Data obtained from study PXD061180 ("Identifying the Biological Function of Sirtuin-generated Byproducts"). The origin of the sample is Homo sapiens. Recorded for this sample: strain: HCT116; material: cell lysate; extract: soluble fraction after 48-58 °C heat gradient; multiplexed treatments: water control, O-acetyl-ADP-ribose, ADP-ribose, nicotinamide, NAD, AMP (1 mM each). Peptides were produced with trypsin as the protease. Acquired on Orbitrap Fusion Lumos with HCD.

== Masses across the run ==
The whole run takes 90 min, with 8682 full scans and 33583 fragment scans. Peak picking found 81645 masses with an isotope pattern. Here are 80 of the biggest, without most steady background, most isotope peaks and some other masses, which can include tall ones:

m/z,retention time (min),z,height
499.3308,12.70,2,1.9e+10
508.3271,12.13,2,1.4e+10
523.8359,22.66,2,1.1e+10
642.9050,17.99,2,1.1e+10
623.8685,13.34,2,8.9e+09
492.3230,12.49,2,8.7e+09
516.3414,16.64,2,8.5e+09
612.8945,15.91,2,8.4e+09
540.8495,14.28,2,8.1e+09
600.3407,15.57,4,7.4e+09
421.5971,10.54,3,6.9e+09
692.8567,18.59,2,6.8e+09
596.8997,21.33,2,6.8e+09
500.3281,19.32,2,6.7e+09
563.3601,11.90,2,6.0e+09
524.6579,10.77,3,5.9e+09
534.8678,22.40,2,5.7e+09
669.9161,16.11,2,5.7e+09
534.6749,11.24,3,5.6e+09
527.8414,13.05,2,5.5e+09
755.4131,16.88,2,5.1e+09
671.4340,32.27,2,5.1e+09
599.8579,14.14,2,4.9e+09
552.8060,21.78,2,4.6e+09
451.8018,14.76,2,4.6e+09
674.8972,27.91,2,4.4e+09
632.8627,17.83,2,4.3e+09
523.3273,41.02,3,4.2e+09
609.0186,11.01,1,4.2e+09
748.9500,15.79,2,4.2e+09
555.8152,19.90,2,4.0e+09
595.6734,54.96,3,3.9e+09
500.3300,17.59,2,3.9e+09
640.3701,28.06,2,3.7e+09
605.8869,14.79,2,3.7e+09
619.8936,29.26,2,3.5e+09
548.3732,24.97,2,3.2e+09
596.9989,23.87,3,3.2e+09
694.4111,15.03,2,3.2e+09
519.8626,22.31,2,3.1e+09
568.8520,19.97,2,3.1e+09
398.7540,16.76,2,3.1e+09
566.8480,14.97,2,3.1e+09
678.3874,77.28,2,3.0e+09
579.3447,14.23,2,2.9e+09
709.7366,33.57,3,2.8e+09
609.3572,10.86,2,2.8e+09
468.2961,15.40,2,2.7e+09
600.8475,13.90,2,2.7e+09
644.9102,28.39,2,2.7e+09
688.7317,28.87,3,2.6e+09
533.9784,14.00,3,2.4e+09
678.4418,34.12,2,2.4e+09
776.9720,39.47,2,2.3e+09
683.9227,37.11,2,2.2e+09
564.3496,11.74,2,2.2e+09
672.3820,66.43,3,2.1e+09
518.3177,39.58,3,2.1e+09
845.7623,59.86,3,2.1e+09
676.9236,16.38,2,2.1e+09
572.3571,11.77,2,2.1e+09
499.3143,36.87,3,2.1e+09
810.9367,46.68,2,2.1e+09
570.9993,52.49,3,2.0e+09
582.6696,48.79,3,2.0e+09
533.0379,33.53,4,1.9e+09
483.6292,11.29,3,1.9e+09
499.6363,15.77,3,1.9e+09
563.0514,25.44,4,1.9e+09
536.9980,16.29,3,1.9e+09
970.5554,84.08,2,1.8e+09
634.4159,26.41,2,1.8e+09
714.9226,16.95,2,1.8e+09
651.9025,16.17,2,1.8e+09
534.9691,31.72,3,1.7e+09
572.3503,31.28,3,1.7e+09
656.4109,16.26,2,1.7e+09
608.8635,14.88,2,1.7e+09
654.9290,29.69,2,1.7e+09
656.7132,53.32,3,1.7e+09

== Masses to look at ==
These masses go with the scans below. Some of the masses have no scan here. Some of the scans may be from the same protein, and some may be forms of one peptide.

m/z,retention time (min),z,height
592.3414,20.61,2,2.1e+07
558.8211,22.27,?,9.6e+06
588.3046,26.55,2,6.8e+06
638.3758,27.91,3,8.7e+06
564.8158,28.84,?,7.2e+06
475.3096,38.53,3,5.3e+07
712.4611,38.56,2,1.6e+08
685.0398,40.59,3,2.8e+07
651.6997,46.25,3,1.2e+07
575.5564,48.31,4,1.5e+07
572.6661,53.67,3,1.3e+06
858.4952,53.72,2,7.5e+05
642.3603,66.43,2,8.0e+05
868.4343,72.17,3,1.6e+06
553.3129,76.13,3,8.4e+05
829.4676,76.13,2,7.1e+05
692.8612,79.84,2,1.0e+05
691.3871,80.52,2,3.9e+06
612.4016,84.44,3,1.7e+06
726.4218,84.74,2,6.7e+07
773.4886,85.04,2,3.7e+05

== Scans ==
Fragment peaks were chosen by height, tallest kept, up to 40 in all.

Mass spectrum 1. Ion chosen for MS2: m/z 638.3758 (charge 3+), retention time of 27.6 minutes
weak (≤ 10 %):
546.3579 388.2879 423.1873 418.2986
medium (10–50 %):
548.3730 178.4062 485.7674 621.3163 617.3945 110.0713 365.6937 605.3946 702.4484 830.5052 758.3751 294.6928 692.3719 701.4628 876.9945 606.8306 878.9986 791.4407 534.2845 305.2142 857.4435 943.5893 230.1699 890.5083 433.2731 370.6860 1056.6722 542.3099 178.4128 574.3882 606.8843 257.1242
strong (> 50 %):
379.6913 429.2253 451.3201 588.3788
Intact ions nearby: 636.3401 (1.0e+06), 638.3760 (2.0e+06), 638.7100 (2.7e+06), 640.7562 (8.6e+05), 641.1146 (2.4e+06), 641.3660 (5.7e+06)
Annotated peaks:
451.3201 y1 +K(+304.21)
588.3788 y2 +H
294.6928 y2++
701.4628 y3 +L
830.5052 y4 +E
943.5893 y5 +I
1056.6722 y6 +L
534.2845 b2 +(+304.21)-ND
621.3163 b3 +S
758.3751 b4 +H
379.6913 b4++
857.4435 b5 +V
429.2253 b5++
485.7674 b6++ +L
542.3099 b7++ +I
606.8306 b8++ +E
370.6860 b4-H2O++
110.0713 imm. H
305.2142 cleaved tag
Likeliest peptide: (+304.21)-NDSHVLIELHK(+304.21)
Match confidence: 99%
Protein: Cdc42-interacting protein 4 (TRIP10, Q15642)

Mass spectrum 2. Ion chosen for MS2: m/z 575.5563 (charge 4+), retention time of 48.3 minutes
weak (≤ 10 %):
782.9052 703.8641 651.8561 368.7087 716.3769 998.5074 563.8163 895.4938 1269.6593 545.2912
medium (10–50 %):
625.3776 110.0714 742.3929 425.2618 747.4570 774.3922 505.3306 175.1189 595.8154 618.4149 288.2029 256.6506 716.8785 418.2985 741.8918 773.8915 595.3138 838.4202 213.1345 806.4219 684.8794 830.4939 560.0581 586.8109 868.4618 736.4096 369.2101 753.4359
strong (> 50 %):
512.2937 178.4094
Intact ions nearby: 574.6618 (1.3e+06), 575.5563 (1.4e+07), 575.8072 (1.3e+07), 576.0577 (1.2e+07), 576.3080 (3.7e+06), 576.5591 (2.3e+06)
Annotated peaks:
175.1189 y1 +R
288.2029 y2 +L
425.2618 y3 +H
213.1345 y3++
512.2937 y4 +S
256.6506 y4++
625.3776 y5 +L
753.4359 y6 +Q
868.4618 y7 +D
418.2985 b1 +(+304.21)-I
505.3306 b2 +S
618.4149 b3 +I
747.4570 b4 +E
595.3138 b8++
651.8561 b9++ +L
716.3769 b10++ +E
773.8915 b11++ +D
736.4096 y6-NH3
368.7087 y6-NH3++
830.4939 b5-CH4SO
110.0714 imm. H
595.8154 b8++ isotope
774.3922 b11++ isotope
Likeliest peptide: (+304.21)-ISIEM(+15.99)HGTLEDQLSHLR
Match confidence: 99%
Protein: Alpha-actinin-1 (ACTN1, P12814)

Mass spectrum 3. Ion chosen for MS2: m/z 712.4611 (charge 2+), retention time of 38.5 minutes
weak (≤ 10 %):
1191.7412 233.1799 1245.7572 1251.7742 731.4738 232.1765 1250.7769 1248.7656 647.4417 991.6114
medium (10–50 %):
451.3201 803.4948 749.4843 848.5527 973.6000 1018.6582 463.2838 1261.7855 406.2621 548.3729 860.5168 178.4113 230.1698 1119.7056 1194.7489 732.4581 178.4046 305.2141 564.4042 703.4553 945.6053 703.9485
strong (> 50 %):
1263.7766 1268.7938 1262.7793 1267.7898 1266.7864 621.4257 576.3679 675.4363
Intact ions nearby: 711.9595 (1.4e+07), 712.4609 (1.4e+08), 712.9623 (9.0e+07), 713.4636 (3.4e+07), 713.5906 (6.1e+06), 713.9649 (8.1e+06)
Annotated peaks:
451.3201 y1 +K(+304.21)
564.4042 y2 +L
621.4257 y3 +G
749.4843 y4 +Q
848.5527 y5 +V
1018.6582 y7 +GI
406.2621 b1 +(+304.21)-T
463.2838 b2 +G
576.3679 b3 +I
675.4363 b4 +V
803.4948 b5 +Q
860.5168 b6 +G
973.6000 b7 +L
731.4738 y4-H2O
732.4581 y4-NH3
548.3729 a3
647.4417 a4
945.6053 a7
703.4553 precursor-H2O++
703.9485 precursor-NH3++
305.2141 cleaved tag
Likeliest peptide: (+304.21)-TGIVQGLK(+304.21)
Match confidence: 99%
Protein: Importin subunit beta-1 (KPNB1, Q14974)

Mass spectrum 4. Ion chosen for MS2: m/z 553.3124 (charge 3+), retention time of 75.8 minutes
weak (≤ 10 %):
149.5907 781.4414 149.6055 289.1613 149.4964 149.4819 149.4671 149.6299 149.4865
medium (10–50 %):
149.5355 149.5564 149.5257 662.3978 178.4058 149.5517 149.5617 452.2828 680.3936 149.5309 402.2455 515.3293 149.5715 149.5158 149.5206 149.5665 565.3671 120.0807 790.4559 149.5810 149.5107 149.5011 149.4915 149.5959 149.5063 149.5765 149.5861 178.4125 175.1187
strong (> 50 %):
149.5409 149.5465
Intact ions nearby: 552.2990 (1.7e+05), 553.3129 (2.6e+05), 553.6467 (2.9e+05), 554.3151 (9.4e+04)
Annotated peaks:
175.1187 y1 +R
289.1613 y2 +N
402.2455 y3 +L
515.3293 y4 +I
662.3978 y5 +F
790.4559 y6 +Q
452.2828 b1 +(+304.21)-F
565.3671 b2 +I
680.3936 b3 +D
781.4414 b4 +T
120.0807 imm. F
Likeliest peptide: (+304.21)-FIDTSQFILNR
Match confidence: 99%
Protein: Mitochondrial import inner membrane translocase subunit Tim8 A (TIMM8A, O60220)

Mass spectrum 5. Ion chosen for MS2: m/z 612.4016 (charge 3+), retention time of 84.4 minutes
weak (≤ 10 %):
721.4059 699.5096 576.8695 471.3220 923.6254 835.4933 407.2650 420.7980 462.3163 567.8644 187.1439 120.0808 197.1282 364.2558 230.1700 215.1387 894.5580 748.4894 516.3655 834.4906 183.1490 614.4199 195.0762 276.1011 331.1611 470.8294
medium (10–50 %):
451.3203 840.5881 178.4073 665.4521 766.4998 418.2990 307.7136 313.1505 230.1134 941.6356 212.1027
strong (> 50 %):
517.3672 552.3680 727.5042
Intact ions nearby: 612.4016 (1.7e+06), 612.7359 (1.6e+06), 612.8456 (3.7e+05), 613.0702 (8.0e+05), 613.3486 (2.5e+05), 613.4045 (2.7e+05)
Annotated peaks:
451.3203 y1 +K(+304.21)
552.3680 y2 +T
665.4521 y3 +L
766.4998 y4 +T
894.5580 y5 +Q
418.2990 b1 +(+304.21)-L
517.3672 b2 +V
614.4199 b3 +P
727.5042 b4 +I
840.5881 b5 +L
941.6356 b6 +T
748.4894 y4-H2O
923.6254 b6-H2O
699.5096 a4
187.1439 int(LT-CO)
197.1282 int(VP)
212.1027 int(TQ-H2O)
215.1387 int(LT)
230.1134 int(TQ)
313.1505 int(TQT-H2O)
331.1611 int(TQT)
Likeliest peptide: (+304.21)-LVPILTQTLTK(+304.21)
Match confidence: 99%
Protein: Importin subunit beta-1 (KPNB1, Q14974)

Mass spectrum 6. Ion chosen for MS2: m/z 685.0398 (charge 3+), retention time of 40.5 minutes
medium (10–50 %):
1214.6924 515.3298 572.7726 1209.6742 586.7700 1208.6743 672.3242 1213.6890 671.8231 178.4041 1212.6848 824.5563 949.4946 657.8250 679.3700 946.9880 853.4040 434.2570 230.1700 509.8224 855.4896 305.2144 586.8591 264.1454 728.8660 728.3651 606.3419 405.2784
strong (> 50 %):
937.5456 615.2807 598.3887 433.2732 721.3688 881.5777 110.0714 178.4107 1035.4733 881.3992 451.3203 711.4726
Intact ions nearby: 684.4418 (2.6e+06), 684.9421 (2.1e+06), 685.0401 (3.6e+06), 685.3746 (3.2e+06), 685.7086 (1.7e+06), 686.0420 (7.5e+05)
Annotated peaks:
451.3203 y1 +K(+304.21)
598.3887 y2 +F
711.4726 y3 +L
824.5563 y4 +L
881.5777 y5 +G
509.8224 y6++ +H
586.8591 y8++ +PG
434.2570 b1 +(+304.21)-E
606.3419 b3 +TA
721.3688 b4 +D
881.3992 b5 +C(+57.02)
1035.4733 b7 +PG
586.7700 b8++ +H
615.2807 b9++ +G
671.8231 b10++ +L
728.3651 b11++ +L
853.4040 a5
679.3700 precursor-NH3+++
110.0714 imm. H
305.2144 cleaved tag
672.3242 b10++ isotope
728.8660 b11++ isotope
Likeliest peptide: (+304.21)-ETADC(+57.02)PGHGLLFK(+304.21)
Match confidence: 99%
Protein: tRNA-dihydrouridine(16/17) synthase [NAD(P)(+)]-like (DUS1L, Q6P1R4)

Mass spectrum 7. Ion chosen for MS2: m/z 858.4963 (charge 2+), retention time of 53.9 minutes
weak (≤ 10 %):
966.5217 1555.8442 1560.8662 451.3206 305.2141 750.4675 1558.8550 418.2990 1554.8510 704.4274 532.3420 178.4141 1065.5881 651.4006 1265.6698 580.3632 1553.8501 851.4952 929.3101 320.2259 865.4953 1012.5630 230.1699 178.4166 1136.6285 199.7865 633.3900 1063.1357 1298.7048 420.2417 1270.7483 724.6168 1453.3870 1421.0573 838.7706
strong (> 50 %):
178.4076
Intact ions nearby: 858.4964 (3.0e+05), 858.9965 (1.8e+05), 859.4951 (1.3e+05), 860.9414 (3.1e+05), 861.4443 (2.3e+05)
Annotated peaks:
451.3206 y1 +K(+304.21)
580.3632 y2 +E
651.4006 y3 +A
750.4675 y4 +V
865.4953 y5 +D
1012.5630 y6 +F
418.2990 b1 +(+304.21)-L
532.3420 b2 +N
633.3900 b3 +T
704.4274 b4 +A
851.4952 b5 +F
966.5217 b6 +D
1065.5881 b7 +V
1136.6285 b8 +A
1265.6698 b9 +E
305.2141 cleaved tag
Likeliest peptide: (+304.21)-LNTAFDVAEK(+304.21)
Match confidence: 99%
Protein: Alpha-actinin-1 (ACTN1, P12814)

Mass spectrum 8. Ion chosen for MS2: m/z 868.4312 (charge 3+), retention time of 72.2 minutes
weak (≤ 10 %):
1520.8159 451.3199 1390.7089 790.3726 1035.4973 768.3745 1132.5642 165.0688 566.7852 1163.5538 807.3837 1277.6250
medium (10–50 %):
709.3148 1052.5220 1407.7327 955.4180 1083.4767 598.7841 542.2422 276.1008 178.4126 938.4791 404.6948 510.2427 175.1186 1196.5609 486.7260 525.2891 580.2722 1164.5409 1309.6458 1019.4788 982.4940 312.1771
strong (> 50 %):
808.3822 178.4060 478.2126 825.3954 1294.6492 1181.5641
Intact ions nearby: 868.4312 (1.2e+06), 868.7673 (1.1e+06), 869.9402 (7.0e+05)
Annotated peaks:
175.1186 y1 +R
312.1771 y2 +H
525.2891 y4 +NV
768.3745 y6 +NE
825.3954 y7 +G
938.4791 y8 +L
1052.5220 y9 +N
1181.5641 y10 +E
1294.6492 y11 +L
1407.7327 y12 +L
1520.8159 y13 +L
580.2722 b2 +(+304.21)-C(+57.02)D
709.3148 b3 +E
808.3822 b4 +V
955.4180 b5 +M(+15.99)
1083.4767 b6 +Q
1196.5609 b7 +L
1309.6458 b8 +L
807.3837 y7-H2O
1035.4973 y9-NH3
1163.5538 y10-H2O
1164.5409 y10-NH3
1277.6250 y11-NH3
1390.7089 y12-NH3
790.3726 b4-H2O
1019.4788 b6-CH4SO
1132.5642 b7-CH4SO
276.1008 int(M(+15.99)Q)
Likeliest peptide: (+304.21)-C(+57.02)DEVM(+15.99)QLLLENLGNENVHR
Match confidence: 99%
Protein: Importin subunit beta-1 (KPNB1, Q14974)

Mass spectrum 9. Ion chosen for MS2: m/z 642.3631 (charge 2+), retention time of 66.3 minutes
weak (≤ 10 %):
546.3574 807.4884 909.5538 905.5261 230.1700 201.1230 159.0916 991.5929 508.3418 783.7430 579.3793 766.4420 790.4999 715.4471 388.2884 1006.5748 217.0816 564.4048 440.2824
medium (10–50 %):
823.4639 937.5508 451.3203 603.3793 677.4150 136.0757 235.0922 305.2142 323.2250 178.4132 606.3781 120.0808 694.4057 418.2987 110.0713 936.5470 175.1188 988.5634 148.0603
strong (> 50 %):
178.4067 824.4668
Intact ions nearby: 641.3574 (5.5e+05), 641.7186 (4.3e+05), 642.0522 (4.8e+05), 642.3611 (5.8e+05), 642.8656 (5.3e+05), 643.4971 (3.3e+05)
Annotated peaks:
148.0603 y1 +E
235.0922 y2 +S
418.2987 b1 +(+304.21)-L
546.3574 b3 +GA
603.3793 b4 +G
766.4420 b5 +Y
823.4639 b6 +G
936.5470 b7 +L
217.0816 y2-H2O
136.0757 imm. Y
305.2142 cleaved tag
Likeliest peptide: (+304.21)-LGAGYGLLSE
Match confidence: 99%
Protein: Cdc42-interacting protein 4 (TRIP10, Q15642)

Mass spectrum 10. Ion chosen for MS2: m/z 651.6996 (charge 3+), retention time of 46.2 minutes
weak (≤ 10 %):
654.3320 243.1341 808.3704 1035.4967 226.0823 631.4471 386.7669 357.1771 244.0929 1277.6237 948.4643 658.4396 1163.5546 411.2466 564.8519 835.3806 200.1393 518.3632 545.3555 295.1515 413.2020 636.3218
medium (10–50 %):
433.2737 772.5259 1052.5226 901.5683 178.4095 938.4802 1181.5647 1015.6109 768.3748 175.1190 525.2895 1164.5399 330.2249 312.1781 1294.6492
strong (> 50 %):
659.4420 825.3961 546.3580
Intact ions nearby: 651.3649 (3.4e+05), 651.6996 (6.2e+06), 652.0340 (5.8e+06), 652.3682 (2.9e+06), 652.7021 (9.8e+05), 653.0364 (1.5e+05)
Against scan 8, this peptide measures about 650.19 Da lighter. The peaks in common include scan 8's y2, y4, y6, y7, y8, y9, y10 and y11. Shifted by that mass: scan 8's b6 to 433.2737 (b1 here), b7 to 546.3580 (b2 here), b8 to 659.4420 (b3 here).
Annotated peaks:
175.1190 y1 +R
312.1781 y2 +H
411.2466 y3 +V
525.2895 y4 +N
654.3320 y5 +E
768.3748 y6 +N
825.3961 y7 +G
413.2020 y7++
938.4802 y8 +L
1052.5226 y9 +N
1181.5647 y10 +E
1294.6492 y11 +L
433.2737 b1 +(+304.21)-Q
546.3580 b2 +L
659.4420 b3 +L
772.5259 b4 +L
901.5683 b5 +E
1015.6109 b6 +N
295.1515 y2-NH3
636.3218 y5-H2O
808.3704 y7-NH3
1035.4967 y9-NH3
1163.5546 y10-H2O
1164.5399 y10-NH3
1277.6237 y11-NH3
518.3632 a2
631.4471 a3
226.0823 int(EN-H2O)
243.1341 int(LE)
244.0929 int(EN)
357.1771 int(LEN)
Likeliest peptide: (+304.21)-QLLLENLGNENVHR
Match confidence: 99%
Protein: Importin subunit beta-1 (KPNB1, Q14974)

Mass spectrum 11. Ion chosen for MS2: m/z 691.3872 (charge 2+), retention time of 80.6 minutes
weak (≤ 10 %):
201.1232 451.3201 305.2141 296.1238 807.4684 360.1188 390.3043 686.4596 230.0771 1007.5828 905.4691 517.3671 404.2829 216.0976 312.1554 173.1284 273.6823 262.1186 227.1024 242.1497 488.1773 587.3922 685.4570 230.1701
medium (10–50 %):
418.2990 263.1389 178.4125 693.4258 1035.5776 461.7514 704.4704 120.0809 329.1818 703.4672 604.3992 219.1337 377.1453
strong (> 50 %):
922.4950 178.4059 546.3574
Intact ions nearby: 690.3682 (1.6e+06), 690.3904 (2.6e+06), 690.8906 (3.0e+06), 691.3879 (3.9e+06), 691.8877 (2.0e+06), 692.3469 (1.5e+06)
Annotated peaks:
219.1337 y2 +SL
418.2990 b1 +(+304.21)-I
546.3574 b2 +Q
693.4258 b3 +F
807.4684 b4 +N
922.4950 b5 +D
1035.5776 b6 +L
201.1232 y2-H2O
329.1818 y3-H2O
905.4691 b5-NH3
390.3043 a1
1007.5828 a6
216.0976 int(QS)
230.0771 int(ND)
242.1497 int(LQ)
262.1186 int(FN)
377.1453 int(FND)
120.0809 imm. F
305.2141 cleaved tag
Likeliest peptide: (+304.21)-IQFNDLQSL
Match confidence: 99%
Protein: Importin subunit beta-1 (KPNB1, Q14974)

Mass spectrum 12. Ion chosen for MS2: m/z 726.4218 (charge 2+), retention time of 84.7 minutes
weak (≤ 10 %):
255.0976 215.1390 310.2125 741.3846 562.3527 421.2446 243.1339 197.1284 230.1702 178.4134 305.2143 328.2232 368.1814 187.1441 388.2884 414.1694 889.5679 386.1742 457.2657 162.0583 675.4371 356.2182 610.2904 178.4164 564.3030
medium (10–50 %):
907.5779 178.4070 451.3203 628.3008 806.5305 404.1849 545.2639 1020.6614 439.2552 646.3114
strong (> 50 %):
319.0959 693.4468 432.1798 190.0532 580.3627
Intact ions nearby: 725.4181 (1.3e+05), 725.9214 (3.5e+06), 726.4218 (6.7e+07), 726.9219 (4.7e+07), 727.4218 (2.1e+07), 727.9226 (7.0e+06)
Annotated peaks:
451.3203 y1 +K(+304.21)
580.3627 y2 +E
693.4468 y3 +L
806.5305 y4 +I
907.5779 y5 +T
1020.6614 y6 +I
190.0532 b1 +(+42.01)-M(+15.99)
319.0959 b2 +E
432.1798 b3 +L
545.2639 b4 +I
646.3114 b5 +T
562.3527 y2-H2O
675.4371 y3-H2O
889.5679 y5-H2O
255.0976 b2-CH4SO
368.1814 b3-CH4SO
414.1694 b3-H2O
628.3008 b5-H2O
741.3846 b6-H2O
162.0583 a1
404.1849 a3
187.1441 int(IT-CO)
197.1284 int(IT-H2O)
215.1390 int(IT)
243.1339 int(EL)
310.2125 int(LIT-H2O)
328.2232 int(LIT)
356.2182 int(ELI)
457.2657 int(ELIT)
305.2143 cleaved tag
Likeliest peptide: (+42.01)-M(+15.99)ELITILEK(+304.21)
Match confidence: 99%
Protein: Importin subunit beta-1 (KPNB1, Q14974)

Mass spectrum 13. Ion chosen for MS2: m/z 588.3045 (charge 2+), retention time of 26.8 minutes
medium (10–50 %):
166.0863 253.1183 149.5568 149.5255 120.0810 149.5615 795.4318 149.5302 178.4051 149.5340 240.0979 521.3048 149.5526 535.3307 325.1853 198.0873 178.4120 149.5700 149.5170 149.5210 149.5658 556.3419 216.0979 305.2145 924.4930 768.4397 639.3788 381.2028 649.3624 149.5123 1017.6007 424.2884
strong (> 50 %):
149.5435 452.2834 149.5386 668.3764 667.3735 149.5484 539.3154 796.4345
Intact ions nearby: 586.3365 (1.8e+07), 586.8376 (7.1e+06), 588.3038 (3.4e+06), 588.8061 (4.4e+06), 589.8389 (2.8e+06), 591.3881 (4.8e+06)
Annotated peaks:
166.0863 y1 +F
253.1183 y2 +S
452.2834 b1 +(+304.21)-F
539.3154 b2 +S
667.3735 b3 +Q
795.4318 b4 +Q
521.3048 b2-H2O
649.3624 b3-H2O
424.2884 a1
639.3788 a3
120.0810 imm. F
305.2145 cleaved tag
Likeliest peptide: (+304.21)-FSQQQSF
Match confidence: 99%
Protein: Cdc42-interacting protein 4 (TRIP10, Q15642)

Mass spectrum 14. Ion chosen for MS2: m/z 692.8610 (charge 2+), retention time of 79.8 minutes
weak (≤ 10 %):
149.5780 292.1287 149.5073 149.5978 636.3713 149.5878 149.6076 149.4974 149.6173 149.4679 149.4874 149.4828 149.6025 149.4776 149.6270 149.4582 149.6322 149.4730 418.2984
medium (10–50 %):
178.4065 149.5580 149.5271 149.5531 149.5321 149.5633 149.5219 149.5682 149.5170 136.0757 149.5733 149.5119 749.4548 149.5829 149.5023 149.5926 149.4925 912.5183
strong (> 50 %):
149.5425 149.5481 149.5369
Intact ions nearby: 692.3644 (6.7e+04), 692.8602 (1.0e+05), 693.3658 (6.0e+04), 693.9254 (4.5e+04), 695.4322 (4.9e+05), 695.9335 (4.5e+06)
Annotated peaks:
418.2984 b1 +(+304.21)-I
636.3713 b3 +MS
749.4548 b4 +L
912.5183 b5 +Y
292.1287 y2-H2O
136.0757 imm. Y
Likeliest peptide: (+304.21)-IMSLYYQY
Match confidence: 40%
Protein: Importin subunit beta-1 (KPNB1, Q14974), if the peptide is right

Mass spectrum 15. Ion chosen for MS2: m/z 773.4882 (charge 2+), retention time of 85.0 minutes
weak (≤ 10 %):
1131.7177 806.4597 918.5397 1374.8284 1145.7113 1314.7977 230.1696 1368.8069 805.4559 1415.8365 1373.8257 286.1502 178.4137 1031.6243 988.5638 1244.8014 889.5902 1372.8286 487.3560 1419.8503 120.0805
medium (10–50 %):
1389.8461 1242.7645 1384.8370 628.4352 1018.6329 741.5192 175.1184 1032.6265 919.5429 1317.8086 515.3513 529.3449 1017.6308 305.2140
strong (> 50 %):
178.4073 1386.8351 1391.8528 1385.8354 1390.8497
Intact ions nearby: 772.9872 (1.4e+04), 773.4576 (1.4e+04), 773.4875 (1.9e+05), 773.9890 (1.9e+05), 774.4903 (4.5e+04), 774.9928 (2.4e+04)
Annotated peaks:
175.1184 y1 +R
529.3449 y4 +ILQ
805.4559 y6 +FE
918.5397 y7 +I
1031.6243 y8 +L
515.3513 b2 +(+304.21)-PL
628.4352 b3 +L
741.5192 b4 +I
1017.6308 b6 +FE
286.1502 y2-NH3
487.3560 a2
120.0805 imm. F
305.2140 cleaved tag
Likeliest peptide: (+304.21)-PLLIFEILQR
Match confidence: 99%
Protein: RNA polymerase II-associated protein 3 (RPAP3, Q9H6T3)

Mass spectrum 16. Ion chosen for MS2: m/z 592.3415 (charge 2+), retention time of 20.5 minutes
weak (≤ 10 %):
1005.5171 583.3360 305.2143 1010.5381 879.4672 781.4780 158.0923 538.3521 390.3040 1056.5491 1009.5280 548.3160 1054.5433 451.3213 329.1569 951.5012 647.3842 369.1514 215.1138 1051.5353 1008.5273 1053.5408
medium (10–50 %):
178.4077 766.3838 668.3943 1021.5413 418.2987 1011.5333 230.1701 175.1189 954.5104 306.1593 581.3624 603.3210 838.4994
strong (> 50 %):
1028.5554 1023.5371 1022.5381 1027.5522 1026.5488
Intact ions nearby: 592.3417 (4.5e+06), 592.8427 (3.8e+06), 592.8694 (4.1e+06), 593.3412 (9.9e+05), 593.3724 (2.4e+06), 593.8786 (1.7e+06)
Annotated peaks:
175.1189 y1 +R
603.3210 y6
766.3838 y7 +Y
418.2987 b1 +(+304.21)-L
581.3624 b2 +Y
668.3943 b3 +S
781.4780 b4 +L
838.4994 b5 +G
158.0923 y1-NH3
215.1138 y2-NH3
329.1569 y3-NH3
390.3040 a1
583.3360 precursor-H2O++
305.2143 cleaved tag
Likeliest peptide: (+304.21)-LYSLGNGR
Match confidence: 99%
Protein: 2',3'-cyclic-nucleotide 3'-phosphodiesterase (CNP, P09543)

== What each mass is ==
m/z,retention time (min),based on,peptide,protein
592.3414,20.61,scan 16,(+304.21)-LYSLGNGR,CNP
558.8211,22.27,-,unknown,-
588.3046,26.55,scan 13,(+304.21)-FSQQQSF,TRIP10
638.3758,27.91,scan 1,(+304.21)-NDSHVLIELHK(+304.21),TRIP10
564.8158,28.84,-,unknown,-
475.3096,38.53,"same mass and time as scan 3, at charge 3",(+304.21)-TGIVQGLK(+304.21),KPNB1
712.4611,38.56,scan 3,(+304.21)-TGIVQGLK(+304.21),KPNB1
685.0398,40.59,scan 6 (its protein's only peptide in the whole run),(+304.21)-ETADC(+57.02)PGHGLLFK(+304.21),DUS1L (rests on one peptide)
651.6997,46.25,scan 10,(+304.21)-QLLLENLGNENVHR,KPNB1
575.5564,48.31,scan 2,(+304.21)-ISIEM(+15.99)HGTLEDQLSHLR,ACTN1
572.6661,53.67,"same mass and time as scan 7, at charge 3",(+304.21)-LNTAFDVAEK(+304.21),ACTN1
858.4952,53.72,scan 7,(+304.21)-LNTAFDVAEK(+304.21),ACTN1
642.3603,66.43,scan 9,(+304.21)-LGAGYGLLSE,TRIP10
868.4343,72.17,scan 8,(+304.21)-C(+57.02)DEVM(+15.99)QLLLENLGNENVHR,KPNB1
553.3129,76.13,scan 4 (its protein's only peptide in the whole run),(+304.21)-FIDTSQFILNR,TIMM8A (rests on one peptide)
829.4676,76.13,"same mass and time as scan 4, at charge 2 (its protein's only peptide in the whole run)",(+304.21)-FIDTSQFILNR,TIMM8A (rests on one peptide)
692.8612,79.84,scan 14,(+304.21)-IMSLYYQY (only a guess),"KPNB1, if the peptide is right"
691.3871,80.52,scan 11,(+304.21)-IQFNDLQSL,KPNB1
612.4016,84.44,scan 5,(+304.21)-LVPILTQTLTK(+304.21),KPNB1
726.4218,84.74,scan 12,(+42.01)-M(+15.99)ELITILEK(+304.21),KPNB1
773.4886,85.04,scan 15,(+304.21)-PLLIFEILQR,RPAP3

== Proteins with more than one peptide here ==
- Scans 1, 9 and 13: 3 peptides of Cdc42-interacting protein 4 (TRIP10, Q15642). These scans cover residues 67-73, 227-236 and 263-273 of its 601 residues.
- Scans 2 and 7: 2 peptides of Alpha-actinin-1 (ACTN1, P12814). These scans cover residues 205-214 and 656-672 of its 892 residues.
- Scans 3, 5, 8, 10, 11 and 12: 6 peptides of Importin subunit beta-1 (KPNB1, Q14974). These scans cover residues 1-9, 322-332, 575-583, 689-707 and 770-777 of its 876 residues. Scan 14 may belong here too.